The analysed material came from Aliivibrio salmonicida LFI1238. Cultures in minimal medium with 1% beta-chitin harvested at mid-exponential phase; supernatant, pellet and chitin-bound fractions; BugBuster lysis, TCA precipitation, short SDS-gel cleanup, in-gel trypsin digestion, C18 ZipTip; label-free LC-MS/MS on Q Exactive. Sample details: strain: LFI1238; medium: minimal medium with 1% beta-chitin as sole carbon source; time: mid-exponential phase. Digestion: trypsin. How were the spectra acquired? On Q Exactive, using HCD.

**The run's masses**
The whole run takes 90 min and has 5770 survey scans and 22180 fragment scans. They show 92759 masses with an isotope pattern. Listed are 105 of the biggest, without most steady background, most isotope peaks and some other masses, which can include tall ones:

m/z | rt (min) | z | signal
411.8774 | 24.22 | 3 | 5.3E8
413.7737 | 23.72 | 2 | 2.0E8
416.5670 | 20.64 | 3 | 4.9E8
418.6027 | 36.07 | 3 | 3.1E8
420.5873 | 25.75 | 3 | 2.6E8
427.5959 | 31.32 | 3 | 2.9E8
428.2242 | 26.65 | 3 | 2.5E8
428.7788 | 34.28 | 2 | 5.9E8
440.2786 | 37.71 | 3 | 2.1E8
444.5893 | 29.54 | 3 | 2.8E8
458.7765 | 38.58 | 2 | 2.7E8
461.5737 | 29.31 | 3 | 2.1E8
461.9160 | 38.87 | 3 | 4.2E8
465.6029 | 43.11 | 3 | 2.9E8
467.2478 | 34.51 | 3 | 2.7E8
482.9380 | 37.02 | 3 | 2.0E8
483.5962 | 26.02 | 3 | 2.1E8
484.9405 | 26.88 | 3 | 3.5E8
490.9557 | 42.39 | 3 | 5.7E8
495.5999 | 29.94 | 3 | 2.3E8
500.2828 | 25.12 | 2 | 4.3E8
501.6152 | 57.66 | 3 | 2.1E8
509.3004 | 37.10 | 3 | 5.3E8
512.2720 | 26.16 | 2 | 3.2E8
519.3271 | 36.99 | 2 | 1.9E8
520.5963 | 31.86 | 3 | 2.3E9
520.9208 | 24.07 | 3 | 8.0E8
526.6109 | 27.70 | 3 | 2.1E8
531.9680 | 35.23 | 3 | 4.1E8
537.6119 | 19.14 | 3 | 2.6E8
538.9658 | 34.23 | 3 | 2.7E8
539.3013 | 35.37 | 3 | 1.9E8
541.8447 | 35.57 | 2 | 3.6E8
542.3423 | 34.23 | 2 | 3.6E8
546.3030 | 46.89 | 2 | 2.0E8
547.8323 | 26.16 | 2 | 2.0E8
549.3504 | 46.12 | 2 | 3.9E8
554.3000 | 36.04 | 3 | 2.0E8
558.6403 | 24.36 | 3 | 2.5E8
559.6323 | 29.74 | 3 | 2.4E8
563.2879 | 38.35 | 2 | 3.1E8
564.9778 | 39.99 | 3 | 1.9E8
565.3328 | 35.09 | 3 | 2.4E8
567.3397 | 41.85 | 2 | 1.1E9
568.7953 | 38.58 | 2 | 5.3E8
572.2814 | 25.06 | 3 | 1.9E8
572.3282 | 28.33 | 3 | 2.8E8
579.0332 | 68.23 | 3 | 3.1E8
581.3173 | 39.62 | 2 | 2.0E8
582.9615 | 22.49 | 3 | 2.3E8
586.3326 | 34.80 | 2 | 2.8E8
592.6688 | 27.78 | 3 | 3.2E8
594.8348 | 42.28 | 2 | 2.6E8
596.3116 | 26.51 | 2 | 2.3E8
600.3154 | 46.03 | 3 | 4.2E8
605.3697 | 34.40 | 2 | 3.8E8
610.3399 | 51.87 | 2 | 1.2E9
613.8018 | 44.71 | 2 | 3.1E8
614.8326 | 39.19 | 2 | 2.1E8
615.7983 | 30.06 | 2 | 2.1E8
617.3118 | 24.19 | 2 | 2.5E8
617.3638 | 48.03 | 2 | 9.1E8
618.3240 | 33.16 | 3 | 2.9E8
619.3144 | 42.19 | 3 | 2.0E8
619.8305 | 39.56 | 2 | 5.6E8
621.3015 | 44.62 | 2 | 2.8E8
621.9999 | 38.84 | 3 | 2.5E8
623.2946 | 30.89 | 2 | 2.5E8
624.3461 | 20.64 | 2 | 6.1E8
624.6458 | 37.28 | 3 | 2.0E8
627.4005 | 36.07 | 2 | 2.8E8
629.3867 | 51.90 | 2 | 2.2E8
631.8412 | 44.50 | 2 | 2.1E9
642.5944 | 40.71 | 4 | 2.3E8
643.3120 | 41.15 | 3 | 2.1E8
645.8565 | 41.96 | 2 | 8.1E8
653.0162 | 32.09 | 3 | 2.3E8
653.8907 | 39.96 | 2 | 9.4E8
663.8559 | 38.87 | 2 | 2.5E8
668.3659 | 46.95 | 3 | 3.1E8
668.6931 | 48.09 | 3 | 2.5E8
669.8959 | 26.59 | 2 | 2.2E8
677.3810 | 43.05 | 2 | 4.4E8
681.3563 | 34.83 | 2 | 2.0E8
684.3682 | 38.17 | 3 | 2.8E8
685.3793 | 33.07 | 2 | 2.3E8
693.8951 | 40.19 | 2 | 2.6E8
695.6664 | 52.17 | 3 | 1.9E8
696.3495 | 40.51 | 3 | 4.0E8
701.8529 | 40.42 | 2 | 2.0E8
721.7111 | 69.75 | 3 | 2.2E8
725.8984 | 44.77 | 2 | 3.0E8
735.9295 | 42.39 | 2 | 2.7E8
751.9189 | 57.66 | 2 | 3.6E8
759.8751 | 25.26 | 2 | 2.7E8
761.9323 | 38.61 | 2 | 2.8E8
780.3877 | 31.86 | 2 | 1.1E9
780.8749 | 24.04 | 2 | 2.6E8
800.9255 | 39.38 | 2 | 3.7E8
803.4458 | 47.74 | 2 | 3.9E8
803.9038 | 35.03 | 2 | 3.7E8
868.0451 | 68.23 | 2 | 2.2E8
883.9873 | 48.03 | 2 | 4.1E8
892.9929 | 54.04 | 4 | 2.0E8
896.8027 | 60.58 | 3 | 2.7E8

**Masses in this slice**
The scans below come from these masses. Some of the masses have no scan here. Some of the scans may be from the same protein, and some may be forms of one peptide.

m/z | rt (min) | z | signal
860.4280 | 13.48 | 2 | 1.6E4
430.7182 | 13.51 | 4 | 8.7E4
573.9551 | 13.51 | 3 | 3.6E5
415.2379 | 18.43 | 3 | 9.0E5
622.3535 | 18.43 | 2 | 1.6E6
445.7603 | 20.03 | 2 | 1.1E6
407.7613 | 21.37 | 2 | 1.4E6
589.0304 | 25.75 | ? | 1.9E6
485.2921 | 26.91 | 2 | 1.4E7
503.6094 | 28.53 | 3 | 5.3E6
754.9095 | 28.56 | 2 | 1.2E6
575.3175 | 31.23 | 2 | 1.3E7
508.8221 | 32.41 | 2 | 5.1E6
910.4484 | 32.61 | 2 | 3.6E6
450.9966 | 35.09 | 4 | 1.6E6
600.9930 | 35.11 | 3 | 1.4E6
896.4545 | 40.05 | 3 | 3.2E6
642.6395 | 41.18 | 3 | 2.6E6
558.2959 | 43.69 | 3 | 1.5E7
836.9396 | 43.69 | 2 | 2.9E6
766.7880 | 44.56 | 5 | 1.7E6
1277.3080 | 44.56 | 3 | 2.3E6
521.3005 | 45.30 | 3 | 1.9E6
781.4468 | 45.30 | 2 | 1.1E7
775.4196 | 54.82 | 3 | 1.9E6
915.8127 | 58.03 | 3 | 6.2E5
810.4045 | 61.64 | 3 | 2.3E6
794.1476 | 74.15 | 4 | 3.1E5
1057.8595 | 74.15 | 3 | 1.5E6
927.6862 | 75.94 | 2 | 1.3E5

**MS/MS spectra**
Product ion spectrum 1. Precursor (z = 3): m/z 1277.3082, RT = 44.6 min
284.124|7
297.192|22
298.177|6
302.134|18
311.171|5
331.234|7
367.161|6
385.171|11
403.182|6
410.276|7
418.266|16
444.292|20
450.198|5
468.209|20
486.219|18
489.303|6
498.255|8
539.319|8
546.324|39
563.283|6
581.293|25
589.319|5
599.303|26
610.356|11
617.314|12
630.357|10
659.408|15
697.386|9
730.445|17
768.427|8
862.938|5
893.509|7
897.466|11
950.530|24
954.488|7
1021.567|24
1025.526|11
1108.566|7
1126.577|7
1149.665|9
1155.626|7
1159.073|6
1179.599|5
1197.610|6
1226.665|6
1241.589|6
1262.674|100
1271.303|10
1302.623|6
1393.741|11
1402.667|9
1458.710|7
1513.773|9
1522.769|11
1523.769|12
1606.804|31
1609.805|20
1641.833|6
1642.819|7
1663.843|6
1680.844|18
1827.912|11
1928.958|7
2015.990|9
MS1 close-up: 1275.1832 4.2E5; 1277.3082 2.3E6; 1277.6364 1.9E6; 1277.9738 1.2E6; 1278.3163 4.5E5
Fragment ions:
ion	m/z
b3-H2O	284.124
int(PAK)	297.192
b3	302.134
y3	331.234
b4-H2O	385.171
b4	403.182
int(LPAK)	410.276
y4	418.266
b5-H2O	486.219
y5	489.303
int(PAKIE)	539.319
y6	546.324
a6	589.319
b6-H2O	599.303
int(PAKIEA)	610.356
b6	617.314
y7	659.408
y8	730.445
b18-H2O++	862.938
y9	893.509
y10	950.530
y11	1021.567
y12	1149.665
b11	1155.626
b12	1226.665
parent-NH3+++	1271.303
y14	1393.741
y30++	1458.710
b15	1513.773
y15	1522.769
y15 isotope	1523.769
y33++	1606.804
y16	1609.805
b17	1641.833
y17	1680.844
y18	1827.912
y19	1928.958
y20	2015.990
First choice: TEATTLPAKIEASAEGATASTFASEDEKAGYAIGASLAK with an M+1 precursor (prob. 90%)

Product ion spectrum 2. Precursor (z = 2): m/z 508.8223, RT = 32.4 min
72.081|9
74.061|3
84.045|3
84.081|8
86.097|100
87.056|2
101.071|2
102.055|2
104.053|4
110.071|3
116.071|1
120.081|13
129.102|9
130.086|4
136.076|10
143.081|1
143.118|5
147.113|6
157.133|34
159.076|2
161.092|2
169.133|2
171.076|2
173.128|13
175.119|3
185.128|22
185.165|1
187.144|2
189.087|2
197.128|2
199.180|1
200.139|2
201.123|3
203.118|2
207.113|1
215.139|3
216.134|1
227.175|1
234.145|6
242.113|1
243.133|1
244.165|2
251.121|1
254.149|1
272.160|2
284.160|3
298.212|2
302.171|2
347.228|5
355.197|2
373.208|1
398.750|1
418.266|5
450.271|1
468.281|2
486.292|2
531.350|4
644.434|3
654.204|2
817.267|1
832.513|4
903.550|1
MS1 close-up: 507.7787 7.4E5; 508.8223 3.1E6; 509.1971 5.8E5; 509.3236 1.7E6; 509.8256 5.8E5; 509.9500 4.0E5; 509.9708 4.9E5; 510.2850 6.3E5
Fragment ions:
ion	m/z
imm T	74.061
imm K-NH3	84.081
imm L/I	86.097
y1-H2O	129.102
y1-NH3	130.086
y1	147.113
a2	157.133
int(AS)	159.076
int(ST-CO)	161.092
int(ST-H2O)	171.076
int(LS-CO)	173.128
b2	185.128
int(TL-CO)	187.144
int(ST)	189.087
int(TL-H2O)	197.128
int(LL-CO)	199.180
int(LS)	201.123
int(TL)	215.139
y2-H2O	216.134
int(LL)	227.175
y2	234.145
a3	244.165
b3-H2O	254.149
b3	272.160
int(STL-H2O)	284.160
int(LLA)	298.212
int(STL)	302.171
y3	347.228
b4-H2O	355.197
b4	373.208
y4	418.266
b5-H2O	468.281
b5	486.292
y5	531.350
y6	644.434
y8	832.513
y9	903.550
First choice: LASTLLALSK (prob. 99%)

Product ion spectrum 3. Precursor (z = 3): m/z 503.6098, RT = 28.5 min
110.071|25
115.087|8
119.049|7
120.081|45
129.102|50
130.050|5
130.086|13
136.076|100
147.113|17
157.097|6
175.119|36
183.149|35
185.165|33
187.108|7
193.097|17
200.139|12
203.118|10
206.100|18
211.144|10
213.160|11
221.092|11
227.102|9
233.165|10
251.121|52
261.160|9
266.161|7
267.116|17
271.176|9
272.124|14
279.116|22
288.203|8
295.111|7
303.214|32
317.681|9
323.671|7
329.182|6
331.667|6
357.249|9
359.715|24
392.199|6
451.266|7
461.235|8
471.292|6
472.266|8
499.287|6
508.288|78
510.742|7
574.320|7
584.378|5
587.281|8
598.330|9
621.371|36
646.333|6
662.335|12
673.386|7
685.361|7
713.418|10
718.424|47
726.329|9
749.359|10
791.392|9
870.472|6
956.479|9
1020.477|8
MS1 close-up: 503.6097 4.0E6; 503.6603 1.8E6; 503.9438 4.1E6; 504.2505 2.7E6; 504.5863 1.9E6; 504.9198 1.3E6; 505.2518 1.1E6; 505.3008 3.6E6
Fragment ions:
ion	m/z
imm Y	136.076
y1	175.119
b2	200.139
y2-NH3	271.176
y2	288.203
b3	329.182
y6++	359.715
y3	451.266
a5	471.292
b5	499.287
y4	508.288
y5	621.371
y11-H2O++	646.333
y6	718.424
b7	791.392
First choice: AKELGYEPLGYIR (prob. 99%)

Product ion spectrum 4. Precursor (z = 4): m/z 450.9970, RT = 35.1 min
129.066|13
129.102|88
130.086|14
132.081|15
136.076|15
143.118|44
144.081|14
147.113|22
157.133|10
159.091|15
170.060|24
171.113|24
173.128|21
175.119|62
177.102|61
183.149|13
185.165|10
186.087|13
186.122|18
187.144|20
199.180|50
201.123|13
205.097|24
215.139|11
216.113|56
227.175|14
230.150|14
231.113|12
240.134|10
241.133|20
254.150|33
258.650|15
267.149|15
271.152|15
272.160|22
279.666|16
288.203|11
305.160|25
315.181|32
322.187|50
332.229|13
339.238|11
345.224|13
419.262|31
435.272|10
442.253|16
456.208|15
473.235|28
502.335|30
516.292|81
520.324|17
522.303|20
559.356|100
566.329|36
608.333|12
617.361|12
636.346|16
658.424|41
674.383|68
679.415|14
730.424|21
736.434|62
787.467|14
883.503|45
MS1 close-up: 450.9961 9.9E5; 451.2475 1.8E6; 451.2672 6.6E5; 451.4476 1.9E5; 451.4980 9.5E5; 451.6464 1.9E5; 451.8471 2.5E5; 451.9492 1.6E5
Fragment ions:
ion	m/z
y1-H2O	129.102
y1-NH3	130.086
y1	147.113
b2	230.150
y3	332.229
y4	419.262
y8++	442.253
b4-NH3	456.208
b4	473.235
y5	566.329
y12++	608.333
y6	679.415
y7	736.434
y8	883.503
First choice: TKENIGAGFFGLFSGKK (prob. 99%)

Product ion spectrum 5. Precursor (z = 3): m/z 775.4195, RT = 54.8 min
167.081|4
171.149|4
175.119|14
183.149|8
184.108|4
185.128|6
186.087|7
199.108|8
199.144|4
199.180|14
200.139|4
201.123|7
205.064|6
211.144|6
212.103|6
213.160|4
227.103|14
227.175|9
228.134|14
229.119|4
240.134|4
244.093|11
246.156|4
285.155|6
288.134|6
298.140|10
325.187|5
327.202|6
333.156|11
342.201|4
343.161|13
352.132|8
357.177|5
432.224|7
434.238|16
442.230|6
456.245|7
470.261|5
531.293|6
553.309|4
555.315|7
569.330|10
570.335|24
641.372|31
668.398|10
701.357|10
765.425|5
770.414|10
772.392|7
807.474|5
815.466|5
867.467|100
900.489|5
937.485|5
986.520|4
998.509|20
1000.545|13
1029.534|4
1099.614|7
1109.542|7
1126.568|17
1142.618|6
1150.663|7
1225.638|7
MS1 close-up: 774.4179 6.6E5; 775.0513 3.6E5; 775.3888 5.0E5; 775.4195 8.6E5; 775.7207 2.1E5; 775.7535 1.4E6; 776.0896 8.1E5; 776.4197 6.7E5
Fragment ions:
ion	m/z
int(VV-CO)	171.149
y1	175.119
int(PN-CO)	184.108
int(IA)	185.128
int(GQ)	186.087
int(PE-CO)	199.108
int(VV)	199.144
a2	199.180
int(QV-CO)	200.139
int(ID-CO)	201.123
int(PN)	212.103
int(PE)	227.103
b2	227.175
int(QV)	228.134
int(ID)	229.119
int(DQ)	244.093
y2	246.156
int(GQV)	285.155
int(PEA)	298.140
int(PNI)	325.187
int(QVV)	327.202
int(FGQ)	333.156
b3	342.201
int(DQV)	343.161
int(IDQ)	357.177
int(VFGQ)	432.224
y8++	434.238
int(DQVV)	442.230
int(IDQV)	456.245
b4	470.261
y5-NH3	553.309
b5	569.330
y5	570.335
y6	641.372
b6	668.398
y7	770.414
b7	815.466
y8	867.467
y9	998.509
b9	1000.545
b10	1099.614
y10-NH3	1109.542
y10	1126.568
y11	1225.638
First choice: LIDQVVFGQVVQMPEAPNIAR (prob. 99%)

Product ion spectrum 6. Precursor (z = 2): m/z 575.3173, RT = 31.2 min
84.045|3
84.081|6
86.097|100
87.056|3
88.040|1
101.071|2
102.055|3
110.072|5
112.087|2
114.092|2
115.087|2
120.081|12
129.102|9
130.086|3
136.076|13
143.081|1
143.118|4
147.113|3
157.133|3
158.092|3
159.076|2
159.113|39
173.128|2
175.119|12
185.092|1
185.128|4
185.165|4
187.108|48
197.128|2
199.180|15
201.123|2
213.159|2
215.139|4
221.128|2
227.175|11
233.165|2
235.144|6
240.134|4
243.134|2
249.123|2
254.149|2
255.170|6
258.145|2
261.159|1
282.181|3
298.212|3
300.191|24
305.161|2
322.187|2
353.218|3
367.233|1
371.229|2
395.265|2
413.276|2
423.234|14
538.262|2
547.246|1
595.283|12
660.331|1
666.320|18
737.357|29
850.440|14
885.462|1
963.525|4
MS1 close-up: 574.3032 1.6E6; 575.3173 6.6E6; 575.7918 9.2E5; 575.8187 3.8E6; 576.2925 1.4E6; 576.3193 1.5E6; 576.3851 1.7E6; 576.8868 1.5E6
Fragment ions:
ion	m/z
imm L/I	86.097
imm D	88.040
imm R-NH3	112.087
int(AA-CO)	115.087
imm F	120.081
int(AA)	143.081
int(LA-CO)	157.133
y1-NH3	158.092
a2	159.113
y1	175.119
int(LA)	185.128
int(VI-CO)	185.165
b2	187.108
int(IL-CO)	199.180
int(VI)	213.159
int(TF-CO)	221.128
int(IL)	227.175
int(TF)	249.123
b3-H2O	282.181
int(ILA)	298.212
b3	300.191
y2-NH3	305.161
y2	322.187
b4-H2O	395.265
b4	413.276
y3	423.234
y4	538.262
y5	595.283
y6	666.320
y7	737.357
y8	850.440
y9	963.525
First choice: SVILAAGDTFR (prob. 99%)

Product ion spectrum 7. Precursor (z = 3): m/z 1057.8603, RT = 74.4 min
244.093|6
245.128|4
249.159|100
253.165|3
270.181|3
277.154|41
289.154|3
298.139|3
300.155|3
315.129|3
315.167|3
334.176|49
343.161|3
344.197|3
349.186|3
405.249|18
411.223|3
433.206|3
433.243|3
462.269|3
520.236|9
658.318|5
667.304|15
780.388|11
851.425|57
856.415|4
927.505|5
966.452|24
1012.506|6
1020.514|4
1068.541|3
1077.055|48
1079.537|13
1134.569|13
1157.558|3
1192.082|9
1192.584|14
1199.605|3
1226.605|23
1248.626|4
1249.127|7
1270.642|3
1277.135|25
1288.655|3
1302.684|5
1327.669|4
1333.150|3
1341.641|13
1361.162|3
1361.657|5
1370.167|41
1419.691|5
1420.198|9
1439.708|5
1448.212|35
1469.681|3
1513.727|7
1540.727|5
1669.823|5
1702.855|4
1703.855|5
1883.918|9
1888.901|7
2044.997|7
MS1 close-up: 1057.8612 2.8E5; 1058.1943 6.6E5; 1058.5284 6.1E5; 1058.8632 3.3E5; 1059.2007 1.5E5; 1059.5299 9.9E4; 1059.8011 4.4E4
Fragment ions:
ion	m/z
int(QD)	244.093
int(PF)	245.128
a2	249.159
int(IGV)	270.181
b2	277.154
int(EGI)	300.155
int(AQD)	315.129
b3	334.176
int(GVGE)	343.161
int(PFV)	344.197
a4	405.249
y3	433.206
b4	433.243
y4	520.236
b7-H2O	658.318
y5	667.304
y6	780.388
y7	851.425
y8	966.452
y17++	1020.514
y18-NH3++	1068.541
y18++	1077.055
y9	1079.537
y19++	1134.569
y20++	1192.082
y20++ isotope	1192.584
y10	1226.605
y21++	1248.626
y21++ isotope	1249.127
b12-H2O	1270.642
y22++	1277.135
b12	1288.655
y23-NH3++	1333.150
y11	1341.641
y25++	1419.691
y25++ isotope	1420.198
y12	1469.681
y13	1540.727
y16	1883.918
First choice: YIGVGEGIDDLRPFVAQDFIDALFSREE (prob. 99%)

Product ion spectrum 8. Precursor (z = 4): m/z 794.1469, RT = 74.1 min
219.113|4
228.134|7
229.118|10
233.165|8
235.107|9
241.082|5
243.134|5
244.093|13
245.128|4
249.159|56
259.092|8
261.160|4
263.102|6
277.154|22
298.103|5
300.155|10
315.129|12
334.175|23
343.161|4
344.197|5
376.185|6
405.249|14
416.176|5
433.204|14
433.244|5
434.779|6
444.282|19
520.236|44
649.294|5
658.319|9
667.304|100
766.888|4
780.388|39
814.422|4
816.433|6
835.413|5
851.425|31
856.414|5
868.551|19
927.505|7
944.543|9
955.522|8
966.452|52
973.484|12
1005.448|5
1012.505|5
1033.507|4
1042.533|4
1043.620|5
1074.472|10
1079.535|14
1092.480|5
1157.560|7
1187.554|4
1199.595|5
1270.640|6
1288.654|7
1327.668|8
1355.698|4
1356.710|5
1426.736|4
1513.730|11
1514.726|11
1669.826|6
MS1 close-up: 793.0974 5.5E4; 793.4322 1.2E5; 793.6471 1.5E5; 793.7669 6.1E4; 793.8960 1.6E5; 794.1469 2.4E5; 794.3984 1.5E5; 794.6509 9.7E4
Fragment ions:
ion	m/z
int(ID)	229.118
int(FI-CO)	233.165
int(FS)	235.107
int(QD)	244.093
int(PF)	245.128
a2	249.159
y2-H2O	259.092
int(FI)	261.160
int(DF)	263.102
b2	277.154
int(EGI)	300.155
int(AQD)	315.129
b3	334.175
int(GVGE)	343.161
int(PFV)	344.197
int(DFI)	376.185
a4	405.249
y3-NH3	416.176
y3	433.204
b4	433.244
y4	520.236
y5-H2O	649.294
b7-H2O	658.319
y5	667.304
b14++	766.888
y6	780.388
y7	851.425
y8	966.452
b18++	973.484
y9	1079.535
b12-H2O	1270.640
b12	1288.654
First choice: YIGVGEGIDDLRPFVAQDFIDALFSREE with an M+2 precursor (prob. 99%)

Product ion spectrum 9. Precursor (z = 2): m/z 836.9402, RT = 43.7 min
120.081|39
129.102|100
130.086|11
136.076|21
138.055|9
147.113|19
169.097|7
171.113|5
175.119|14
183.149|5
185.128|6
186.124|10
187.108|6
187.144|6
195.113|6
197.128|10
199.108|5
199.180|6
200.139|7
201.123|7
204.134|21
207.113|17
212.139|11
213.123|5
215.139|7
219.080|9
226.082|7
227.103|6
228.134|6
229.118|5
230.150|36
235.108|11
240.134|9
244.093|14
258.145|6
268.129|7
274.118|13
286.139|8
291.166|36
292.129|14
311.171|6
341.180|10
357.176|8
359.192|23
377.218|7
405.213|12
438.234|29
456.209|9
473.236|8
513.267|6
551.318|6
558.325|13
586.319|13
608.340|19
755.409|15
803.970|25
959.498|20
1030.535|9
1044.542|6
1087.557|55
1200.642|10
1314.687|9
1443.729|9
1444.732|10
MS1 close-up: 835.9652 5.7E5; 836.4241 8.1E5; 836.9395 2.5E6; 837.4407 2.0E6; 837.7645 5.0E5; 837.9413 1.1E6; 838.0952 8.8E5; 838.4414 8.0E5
Relative to scan 4, this peptide measures about 128.09 Da lighter. Shared peaks include that scan's b2, b4 and y1. Moved by the same mass: scan 4's y3 to 204.134 (y2 here), y4 to 291.166 (y3 here), y5 to 438.234 (y4 here), y6 to 551.318 (y5 here), y7 to 608.340 (y6 here).
Fragment ions:
ion	m/z
imm F	120.081
y1-H2O	129.102
y1-NH3	130.086
y1	147.113
int(IG)	171.113
y2-H2O	186.124
y2-NH3	187.108
int(NI-CO)	200.139
y2	204.134
int(FS-CO)	207.113
b2-H2O	212.139
b2-NH3	213.123
int(EN-H2O)	226.082
int(NI)	228.134
b2	230.150
int(FS)	235.108
int(KE-H2O)	240.134
int(EN)	244.093
int(KE)	258.145
int(FSG-H2O)	274.118
y3	291.166
int(FSG)	292.129
b3-H2O	341.180
int(ENI)	357.176
b3	359.192
int(GLFS)	405.213
y4	438.234
b4-NH3	456.209
b4	473.236
y5	551.318
a5	558.325
b5	586.319
y6	608.340
y7	755.409
y9	959.498
y10	1030.535
y11	1087.557
y12	1200.642
y13	1314.687
y14	1443.729
y14 isotope	1444.732
First choice: TKENIGAGFFGLFSGK (prob. 99%)

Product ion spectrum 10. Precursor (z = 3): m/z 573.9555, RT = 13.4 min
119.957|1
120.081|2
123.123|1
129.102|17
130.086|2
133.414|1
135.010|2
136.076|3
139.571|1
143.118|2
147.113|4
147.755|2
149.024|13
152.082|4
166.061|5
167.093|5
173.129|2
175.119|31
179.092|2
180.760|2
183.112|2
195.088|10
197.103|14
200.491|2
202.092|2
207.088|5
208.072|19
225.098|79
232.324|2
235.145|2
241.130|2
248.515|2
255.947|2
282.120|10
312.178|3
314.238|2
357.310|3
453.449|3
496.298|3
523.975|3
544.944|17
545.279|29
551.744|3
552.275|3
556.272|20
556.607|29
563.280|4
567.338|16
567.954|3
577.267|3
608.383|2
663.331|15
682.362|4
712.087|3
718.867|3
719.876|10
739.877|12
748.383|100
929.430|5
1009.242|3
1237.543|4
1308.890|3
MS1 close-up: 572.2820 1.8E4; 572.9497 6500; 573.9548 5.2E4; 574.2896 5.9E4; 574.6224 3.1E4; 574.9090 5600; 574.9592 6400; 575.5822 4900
Fragment ions:
ion	m/z
int(HG-CO)	167.093
y1	175.119
int(HG)	195.088
a2	197.103
b2-H2O	207.088
b2	225.098
b3	282.120
y2	312.178
y4	496.298
y14+++	544.944
y14+++ isotope	545.279
y5	567.338
parent-H2O+++	567.954
b10++	577.267
y11++	663.331
y6	682.362
y12++	719.876
y13-NH3++	739.877
y13++	748.383
First choice: SHGITREEQDALAHR (prob. 99%)

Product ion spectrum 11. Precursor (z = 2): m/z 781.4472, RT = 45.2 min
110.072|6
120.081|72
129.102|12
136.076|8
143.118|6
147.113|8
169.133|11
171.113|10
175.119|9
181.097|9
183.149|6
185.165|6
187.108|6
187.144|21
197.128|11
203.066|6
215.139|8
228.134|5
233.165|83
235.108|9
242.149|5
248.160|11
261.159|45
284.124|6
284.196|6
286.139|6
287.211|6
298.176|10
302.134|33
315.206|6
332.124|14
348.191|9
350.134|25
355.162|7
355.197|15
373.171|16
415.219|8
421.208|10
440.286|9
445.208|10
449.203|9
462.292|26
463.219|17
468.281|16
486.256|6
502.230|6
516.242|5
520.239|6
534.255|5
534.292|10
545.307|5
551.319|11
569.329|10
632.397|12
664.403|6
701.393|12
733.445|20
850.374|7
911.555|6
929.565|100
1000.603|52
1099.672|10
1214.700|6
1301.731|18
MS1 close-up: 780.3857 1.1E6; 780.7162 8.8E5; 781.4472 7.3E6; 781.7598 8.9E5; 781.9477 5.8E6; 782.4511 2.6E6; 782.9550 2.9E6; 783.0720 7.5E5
Fragment ions:
ion	m/z
imm F	120.081
y1-H2O	129.102
int(VA-CO)	143.118
y1	147.113
int(PV-CO)	169.133
int(VA)	171.113
int(IT-CO)	187.144
int(PV)	197.128
int(SD)	203.066
int(IT)	215.139
a2	233.165
int(FS)	235.108
y2	248.160
b2	261.159
int(SDV-H2O)	284.124
int(DVA)	286.139
int(PVT)	298.176
int(SDV)	302.134
int(FSD-H2O)	332.124
b3	348.191
int(FSD)	350.134
int(PVTG)	355.197
int(SDVA)	373.171
b4-H2O	445.208
int(FSDV)	449.203
y4	462.292
b4	463.219
int(PVTGI)	468.281
int(PVTGIT)	569.329
y6	632.397
y7	733.445
y9-H2O	911.555
y9	929.565
y10	1000.603
y11	1099.672
y12	1214.700
y13	1301.731
First choice: LFSDVAPVTGITLTK (prob. 99%)

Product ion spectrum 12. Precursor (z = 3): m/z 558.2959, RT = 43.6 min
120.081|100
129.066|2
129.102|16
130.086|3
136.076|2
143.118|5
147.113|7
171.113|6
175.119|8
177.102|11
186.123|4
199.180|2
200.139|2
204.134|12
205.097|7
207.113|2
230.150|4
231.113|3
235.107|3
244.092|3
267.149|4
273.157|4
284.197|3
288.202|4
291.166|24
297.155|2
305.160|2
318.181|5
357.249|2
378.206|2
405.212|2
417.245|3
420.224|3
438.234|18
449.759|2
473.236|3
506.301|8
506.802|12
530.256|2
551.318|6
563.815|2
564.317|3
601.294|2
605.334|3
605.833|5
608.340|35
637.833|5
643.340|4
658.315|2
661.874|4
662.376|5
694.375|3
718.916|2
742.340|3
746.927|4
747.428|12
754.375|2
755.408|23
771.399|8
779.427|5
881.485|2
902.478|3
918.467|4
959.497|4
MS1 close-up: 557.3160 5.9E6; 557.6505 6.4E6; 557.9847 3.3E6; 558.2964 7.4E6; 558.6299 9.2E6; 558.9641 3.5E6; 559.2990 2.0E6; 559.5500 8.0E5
The same neutral mass as scan 9, in a different charge state and at about the same time. Shared peaks include scan 9's y1, y2, y3, y4, y5, y6, y7 and y9.
Fragment ions:
ion	m/z
imm F	120.081
int(GA)	129.066
y1-H2O	129.102
y1-NH3	130.086
int(IG-CO)	143.118
y1	147.113
int(IG)	171.113
int(GF-CO)	177.102
y2-H2O	186.123
y2	204.134
int(GF)	205.097
int(FS-CO)	207.113
b2	230.150
int(FS)	235.107
int(EN)	244.092
y3-H2O	273.157
y3	291.166
int(FGL)	318.181
y7++	378.206
int(GLFS)	405.212
y4-H2O	420.224
y4	438.234
b4	473.236
y5	551.318
y6	608.340
b6	643.340
b8-NH3	754.375
y7	755.408
b8	771.399
y8	902.478
b9	918.467
y9	959.497
First choice: TKENIGAGFFGLFSGK (prob. 99%)

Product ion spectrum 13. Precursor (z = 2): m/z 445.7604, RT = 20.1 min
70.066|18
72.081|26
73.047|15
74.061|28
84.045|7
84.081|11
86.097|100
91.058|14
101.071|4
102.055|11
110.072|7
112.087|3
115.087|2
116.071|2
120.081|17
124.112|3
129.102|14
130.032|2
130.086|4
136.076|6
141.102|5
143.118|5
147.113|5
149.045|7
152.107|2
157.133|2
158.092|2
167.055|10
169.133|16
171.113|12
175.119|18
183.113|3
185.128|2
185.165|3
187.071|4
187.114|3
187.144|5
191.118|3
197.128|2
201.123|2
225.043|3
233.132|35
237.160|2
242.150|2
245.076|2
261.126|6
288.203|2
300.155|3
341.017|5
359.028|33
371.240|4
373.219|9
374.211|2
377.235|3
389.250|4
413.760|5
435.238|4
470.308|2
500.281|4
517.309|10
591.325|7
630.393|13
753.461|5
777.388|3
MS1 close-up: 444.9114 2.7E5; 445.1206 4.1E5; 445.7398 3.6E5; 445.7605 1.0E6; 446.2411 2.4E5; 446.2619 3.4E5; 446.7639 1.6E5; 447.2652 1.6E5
Fragment ions:
ion	m/z
imm T	74.061
imm Q-NH3	84.045
imm L/I	86.097
imm Q	101.071
imm R-NH3	112.087
y1-NH3	158.092
y1	175.119
b2-CH4SO	197.128
a2	233.132
b2	261.126
y2	288.203
y3-H2O	371.240
b3	374.211
y3	389.250
parent-CH4SO++	413.760
y4-NH3	500.281
y4	517.309
y5	630.393
First choice: M(+15.99)IIQTLR (prob. 99%)

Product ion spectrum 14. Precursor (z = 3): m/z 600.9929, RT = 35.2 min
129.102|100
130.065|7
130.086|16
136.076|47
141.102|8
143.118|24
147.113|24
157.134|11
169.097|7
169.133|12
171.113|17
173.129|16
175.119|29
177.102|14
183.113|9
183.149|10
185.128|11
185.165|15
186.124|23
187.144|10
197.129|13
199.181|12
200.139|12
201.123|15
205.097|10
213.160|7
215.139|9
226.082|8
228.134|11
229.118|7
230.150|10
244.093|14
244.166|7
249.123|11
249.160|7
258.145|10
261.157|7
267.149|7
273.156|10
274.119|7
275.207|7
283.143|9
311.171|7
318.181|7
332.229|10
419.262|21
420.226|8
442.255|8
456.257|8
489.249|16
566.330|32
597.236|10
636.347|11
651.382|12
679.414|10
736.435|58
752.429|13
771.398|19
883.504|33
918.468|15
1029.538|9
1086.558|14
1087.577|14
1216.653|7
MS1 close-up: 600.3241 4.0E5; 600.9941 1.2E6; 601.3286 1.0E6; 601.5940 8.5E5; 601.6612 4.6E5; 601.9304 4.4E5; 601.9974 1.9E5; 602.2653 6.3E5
The same neutral mass as scan 4, in a different charge state and at about the same time. Recurring here: that scan's y1, y3, y4, y5, y6, y7, y8 and y8++.
Fragment ions:
ion	m/z
y1-H2O	129.102
y1-NH3	130.086
y1	147.113
b2	230.150
int(SGK)	273.156
y2	275.207
int(FGL)	318.181
y3	332.229
y4	419.262
int(FSGK)	420.226
y8++	442.255
y5	566.330
y6	679.414
y7	736.435
b8	771.398
y8	883.504
b9	918.468
First choice: TKENIGAGFFGLFSGKK (prob. 99%)

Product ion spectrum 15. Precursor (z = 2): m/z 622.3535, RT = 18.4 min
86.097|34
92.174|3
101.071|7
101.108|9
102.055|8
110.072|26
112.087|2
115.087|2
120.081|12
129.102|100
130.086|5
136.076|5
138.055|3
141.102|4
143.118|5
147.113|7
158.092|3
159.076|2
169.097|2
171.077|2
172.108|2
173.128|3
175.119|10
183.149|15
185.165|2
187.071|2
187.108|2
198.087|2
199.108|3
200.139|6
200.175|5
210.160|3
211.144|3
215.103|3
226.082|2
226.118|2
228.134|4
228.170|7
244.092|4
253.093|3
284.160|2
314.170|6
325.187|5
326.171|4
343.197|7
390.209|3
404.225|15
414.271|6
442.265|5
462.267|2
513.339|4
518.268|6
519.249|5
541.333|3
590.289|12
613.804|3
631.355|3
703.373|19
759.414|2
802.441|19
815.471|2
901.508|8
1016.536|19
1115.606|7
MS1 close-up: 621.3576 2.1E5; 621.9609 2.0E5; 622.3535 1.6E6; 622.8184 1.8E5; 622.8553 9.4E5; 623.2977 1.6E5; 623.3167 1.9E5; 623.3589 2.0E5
Fragment ions:
ion	m/z
imm L/I	86.097
a1	101.108
imm R-NH3	112.087
y1-NH3	158.092
int(AD-CO)	159.076
y1	175.119
int(AD)	187.071
int(VD-CO)	187.108
a2	200.175
b2-H2O	210.160
b2-NH3	211.144
int(VD)	215.103
b2	228.170
int(VDV)	314.170
b3-H2O	325.187
b3-NH3	326.171
b3	343.197
y4	404.225
a4	414.271
b4	442.265
b9-H2O++	462.267
a5	513.339
y5	519.249
b5	541.333
y6	590.289
y7	703.373
y8	802.441
y9	901.508
y10	1016.536
y11	1115.606
First choice: KVDVVIADTAGR (prob. 99%)

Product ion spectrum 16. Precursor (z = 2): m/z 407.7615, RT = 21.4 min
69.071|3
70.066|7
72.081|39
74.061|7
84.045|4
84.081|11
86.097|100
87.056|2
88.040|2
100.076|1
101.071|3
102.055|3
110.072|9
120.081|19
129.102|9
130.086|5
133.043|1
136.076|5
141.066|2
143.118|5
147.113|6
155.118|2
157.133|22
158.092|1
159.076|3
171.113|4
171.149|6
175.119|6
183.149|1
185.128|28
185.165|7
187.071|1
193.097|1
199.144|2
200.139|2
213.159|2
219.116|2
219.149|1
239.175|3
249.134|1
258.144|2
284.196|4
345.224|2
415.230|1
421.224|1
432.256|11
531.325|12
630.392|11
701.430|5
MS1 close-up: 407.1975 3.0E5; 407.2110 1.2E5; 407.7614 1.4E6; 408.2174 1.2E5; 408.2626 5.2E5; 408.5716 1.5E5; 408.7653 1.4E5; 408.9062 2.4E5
Fragment ions:
ion	m/z
imm V	72.081
imm L/I	86.097
int(AV-CO)	143.118
a2	157.133
y1-NH3	158.092
int(AV)	171.113
int(VV-CO)	171.149
y1	175.119
b2	185.128
int(VV)	199.144
int(SGI)	258.144
b3	284.196
y3	345.224
y4-NH3	415.230
y4	432.256
y5	531.325
y6	630.392
y7	701.430
First choice: IAVVSGIR (prob. 99%)

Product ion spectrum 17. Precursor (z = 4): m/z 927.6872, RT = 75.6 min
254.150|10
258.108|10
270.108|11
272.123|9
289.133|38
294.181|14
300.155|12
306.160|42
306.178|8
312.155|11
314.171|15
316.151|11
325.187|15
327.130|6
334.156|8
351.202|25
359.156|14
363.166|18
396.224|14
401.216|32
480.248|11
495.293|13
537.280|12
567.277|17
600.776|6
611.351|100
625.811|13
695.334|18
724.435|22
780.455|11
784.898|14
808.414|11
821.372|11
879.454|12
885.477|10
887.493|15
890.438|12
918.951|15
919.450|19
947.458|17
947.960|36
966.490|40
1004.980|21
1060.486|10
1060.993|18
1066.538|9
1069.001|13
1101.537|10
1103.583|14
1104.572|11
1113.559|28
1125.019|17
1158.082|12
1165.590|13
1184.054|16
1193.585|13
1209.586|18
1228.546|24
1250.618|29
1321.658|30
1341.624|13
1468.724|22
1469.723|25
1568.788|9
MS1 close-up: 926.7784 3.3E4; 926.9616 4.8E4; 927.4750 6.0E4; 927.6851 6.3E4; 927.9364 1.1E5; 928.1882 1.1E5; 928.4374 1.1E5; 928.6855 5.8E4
Fragment ions: none made
First choice: no reliable match

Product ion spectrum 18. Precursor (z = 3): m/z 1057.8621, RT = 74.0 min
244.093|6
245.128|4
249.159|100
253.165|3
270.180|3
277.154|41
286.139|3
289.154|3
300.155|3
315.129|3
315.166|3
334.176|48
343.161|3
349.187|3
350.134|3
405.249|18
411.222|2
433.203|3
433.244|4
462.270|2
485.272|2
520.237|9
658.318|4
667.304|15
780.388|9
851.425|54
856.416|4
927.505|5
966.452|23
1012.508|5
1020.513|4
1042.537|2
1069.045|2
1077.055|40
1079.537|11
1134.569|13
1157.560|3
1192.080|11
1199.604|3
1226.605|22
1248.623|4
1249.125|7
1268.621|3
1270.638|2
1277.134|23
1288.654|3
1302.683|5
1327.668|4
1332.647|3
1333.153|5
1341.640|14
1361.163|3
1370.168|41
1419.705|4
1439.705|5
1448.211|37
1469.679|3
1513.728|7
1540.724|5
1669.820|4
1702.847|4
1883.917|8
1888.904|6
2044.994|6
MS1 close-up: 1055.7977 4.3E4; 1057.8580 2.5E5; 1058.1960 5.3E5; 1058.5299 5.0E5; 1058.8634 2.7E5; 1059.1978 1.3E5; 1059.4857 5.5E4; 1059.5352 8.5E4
The same precursor as scan 7 and at about the same time. The peaks in common include that scan's y16, y17++, y18++, y19++, y20++, y21++, y22++ and y25++.
Fragment ions:
ion	m/z
int(QD)	244.093
int(PF)	245.128
a2	249.159
int(IGV)	270.180
b2	277.154
int(VGE)	286.139
int(EGI)	300.155
int(AQD)	315.129
b3	334.176
int(GVGE)	343.161
a4	405.249
y3	433.203
b4	433.244
y4	520.237
b7-H2O	658.318
y5	667.304
y6	780.388
y7	851.425
y8	966.452
y17++	1020.513
y18++	1077.055
y9	1079.537
y19++	1134.569
y20++	1192.080
y10	1226.605
y21++	1248.623
y21++ isotope	1249.125
y22-NH3++	1268.621
b12-H2O	1270.638
y22++	1277.134
b12	1288.654
y23-H2O++	1332.647
y23-NH3++	1333.153
y11	1341.640
y25++	1419.705
y12	1469.679
y13	1540.724
y16	1883.917
First choice: YIGVGEGIDDLRPFVAQDFIDALFSREE (prob. 99%)

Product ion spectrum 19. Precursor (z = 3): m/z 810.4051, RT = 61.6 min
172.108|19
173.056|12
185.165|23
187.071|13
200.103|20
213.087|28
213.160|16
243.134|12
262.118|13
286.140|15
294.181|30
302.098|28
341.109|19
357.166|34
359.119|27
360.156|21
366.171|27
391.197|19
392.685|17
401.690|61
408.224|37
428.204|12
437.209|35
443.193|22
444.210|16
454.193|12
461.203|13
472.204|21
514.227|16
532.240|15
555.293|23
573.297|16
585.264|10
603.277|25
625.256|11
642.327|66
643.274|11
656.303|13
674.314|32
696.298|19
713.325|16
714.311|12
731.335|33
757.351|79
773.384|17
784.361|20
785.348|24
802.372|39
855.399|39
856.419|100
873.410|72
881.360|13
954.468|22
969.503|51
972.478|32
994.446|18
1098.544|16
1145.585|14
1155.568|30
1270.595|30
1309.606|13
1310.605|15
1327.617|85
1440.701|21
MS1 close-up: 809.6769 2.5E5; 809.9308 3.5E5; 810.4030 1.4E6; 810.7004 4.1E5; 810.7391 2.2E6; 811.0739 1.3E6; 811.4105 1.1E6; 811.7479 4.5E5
Fragment ions: none made
First choice: not identified

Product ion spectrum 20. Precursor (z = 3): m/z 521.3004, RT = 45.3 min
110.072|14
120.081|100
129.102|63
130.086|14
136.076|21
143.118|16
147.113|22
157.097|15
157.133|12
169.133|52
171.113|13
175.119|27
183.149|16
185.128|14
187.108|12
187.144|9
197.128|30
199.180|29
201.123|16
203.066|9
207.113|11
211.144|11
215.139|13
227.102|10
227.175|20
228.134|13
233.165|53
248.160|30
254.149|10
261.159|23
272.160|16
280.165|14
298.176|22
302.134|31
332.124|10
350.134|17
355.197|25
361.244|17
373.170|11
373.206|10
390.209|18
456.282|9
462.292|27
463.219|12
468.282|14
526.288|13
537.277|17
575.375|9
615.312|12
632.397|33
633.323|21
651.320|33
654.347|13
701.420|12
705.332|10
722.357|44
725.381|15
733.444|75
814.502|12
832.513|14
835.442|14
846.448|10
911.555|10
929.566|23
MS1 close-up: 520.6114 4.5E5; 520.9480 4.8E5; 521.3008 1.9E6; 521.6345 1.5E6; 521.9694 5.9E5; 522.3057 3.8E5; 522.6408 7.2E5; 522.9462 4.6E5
The same neutral mass as scan 11, in a different charge state and at about the same time. Recurring here: that scan's b2, b4, y1, y2, y4, y6, y7 and y9.
Fragment ions:
ion	m/z
imm F	120.081
y1-H2O	129.102
y1-NH3	130.086
y1	147.113
a2	233.165
y2	248.160
int(TGI-H2O)	254.149
b2	261.159
int(TGI)	272.160
int(SDV)	302.134
int(FSD-H2O)	332.124
int(FSD)	350.134
int(PVTG)	355.197
y3	361.244
int(SDVA)	373.170
int(TGIT)	373.206
y9-H2O++	456.282
y4	462.292
b4	463.219
int(PVTGI)	468.282
y5	575.375
b6-H2O	615.312
y6	632.397
b6	633.323
y7	733.444
y8-H2O	814.502
y8	832.513
y9-H2O	911.555
y9	929.566
First choice: LFSDVAPVTGITLTK (prob. 99%)
Probable co-eluting peptide: PLSVEQALANFSQR/3 at m/z 520.61, with y1 175.119, b2 211.144, b3 298.176, y3 390.209, b5 526.288, y4 537.277, y5 651.320, b6 654.347, y6 722.357, b7 725.381, y7 835.442

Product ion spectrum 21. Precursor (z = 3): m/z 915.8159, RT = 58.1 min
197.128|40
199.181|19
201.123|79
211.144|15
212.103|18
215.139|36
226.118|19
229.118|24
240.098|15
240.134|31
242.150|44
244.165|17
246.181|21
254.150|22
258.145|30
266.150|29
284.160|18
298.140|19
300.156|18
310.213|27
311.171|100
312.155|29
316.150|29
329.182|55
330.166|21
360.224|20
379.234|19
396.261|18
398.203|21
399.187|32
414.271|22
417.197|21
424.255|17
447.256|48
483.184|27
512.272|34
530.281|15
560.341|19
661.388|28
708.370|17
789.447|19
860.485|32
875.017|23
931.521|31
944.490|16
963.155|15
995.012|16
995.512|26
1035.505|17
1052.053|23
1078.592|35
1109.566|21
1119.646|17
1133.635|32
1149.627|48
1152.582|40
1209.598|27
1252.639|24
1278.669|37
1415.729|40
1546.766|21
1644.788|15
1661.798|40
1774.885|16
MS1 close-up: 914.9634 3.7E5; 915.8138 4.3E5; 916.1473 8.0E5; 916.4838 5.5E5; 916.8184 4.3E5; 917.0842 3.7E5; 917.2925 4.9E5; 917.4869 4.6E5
Fragment ions:
ion	m/z
int(LT-H2O)	197.128
int(IS)	201.123
int(LT)	215.139
int(DL)	229.118
int(GIS-H2O)	240.134
b3	242.150
y2	246.181
int(GIS)	258.145
int(LSD-H2O)	298.140
b4-H2O	311.171
int(DLT-H2O)	312.155
int(LSD)	316.150
b4	329.182
int(DLT)	330.166
y3	360.224
int(SDLT)	417.197
b5-H2O	424.255
y4	447.256
y5	560.341
y6	661.388
y13++	708.370
y7	789.447
y8	860.485
y9	931.521
y17++	944.490
y18++	995.012
y18++ isotope	995.512
y10	1078.592
y11	1149.627
y21++	1152.582
y23++	1252.639
y12	1278.669
y13	1415.729
y14	1546.766
y15	1661.798
y16	1774.885
First choice: AGISLSDLTLIDMHEAFAAQTLSNVK (prob. 90%)

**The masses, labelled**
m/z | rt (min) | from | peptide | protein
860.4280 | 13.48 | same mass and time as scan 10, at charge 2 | SHGITREEQDALAHR | fadI
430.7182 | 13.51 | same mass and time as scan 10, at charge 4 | SHGITREEQDALAHR | fadI
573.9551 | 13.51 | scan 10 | SHGITREEQDALAHR | fadI
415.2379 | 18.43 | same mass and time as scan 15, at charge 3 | KVDVVIADTAGR | ftsY
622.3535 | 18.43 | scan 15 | KVDVVIADTAGR | ftsY
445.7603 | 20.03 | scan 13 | M(+15.99)IIQTLR | fadI
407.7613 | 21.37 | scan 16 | IAVVSGIR | fadI
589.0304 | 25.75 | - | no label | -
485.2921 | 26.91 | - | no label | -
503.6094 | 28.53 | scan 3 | AKELGYEPLGYIR | fadI
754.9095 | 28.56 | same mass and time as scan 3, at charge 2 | AKELGYEPLGYIR | fadI
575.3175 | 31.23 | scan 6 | SVILAAGDTFR | ftsY
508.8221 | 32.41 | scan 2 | LASTLLALSK | fadI
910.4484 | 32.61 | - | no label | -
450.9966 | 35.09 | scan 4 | TKENIGAGFFGLFSGKK | ftsY
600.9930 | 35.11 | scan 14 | TKENIGAGFFGLFSGKK | ftsY
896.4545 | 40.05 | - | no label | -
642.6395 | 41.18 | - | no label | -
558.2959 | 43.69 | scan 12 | TKENIGAGFFGLFSGK | ftsY
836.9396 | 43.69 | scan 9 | TKENIGAGFFGLFSGK | ftsY
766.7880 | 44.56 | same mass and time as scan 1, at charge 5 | TEATTLPAKIEASAEGATASTFASEDEKAGYAIGASLAK with an M+1 precursor | fkpA
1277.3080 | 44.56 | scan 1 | TEATTLPAKIEASAEGATASTFASEDEKAGYAIGASLAK with an M+1 precursor | fkpA
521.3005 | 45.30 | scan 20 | LFSDVAPVTGITLTK | ftsY
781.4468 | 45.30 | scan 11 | LFSDVAPVTGITLTK | ftsY
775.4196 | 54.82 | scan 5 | LIDQVVFGQVVQMPEAPNIAR | fadI
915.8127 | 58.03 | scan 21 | AGISLSDLTLIDMHEAFAAQTLSNVK | fadI
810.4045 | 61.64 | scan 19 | no label | -
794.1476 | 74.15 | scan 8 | YIGVGEGIDDLRPFVAQDFIDALFSREE with an M+2 precursor | ftsY
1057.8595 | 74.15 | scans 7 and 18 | YIGVGEGIDDLRPFVAQDFIDALFSREE | ftsY
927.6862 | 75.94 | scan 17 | no label | -

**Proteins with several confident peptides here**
- Scans 2, 3, 5, 10, 13, 16 and 21: 7 peptides of 3-ketoacyl-CoA thiolase (fadI, B6EJ26). These scans cover residues 26-33, 69-89, 151-160, 205-219, 301-313, 341-366 and 412-418 of its 447 residues.
- Scans 4, 6, 7, 8, 9, 11, 12, 14, 15, 18 and 20: 6 peptides of Signal recognition particle receptor FtsY (ftsY, B6ENV0). These scans cover residues 118-134, 236-246, 288-299, 346-360 and 383-410 of its 410 residues.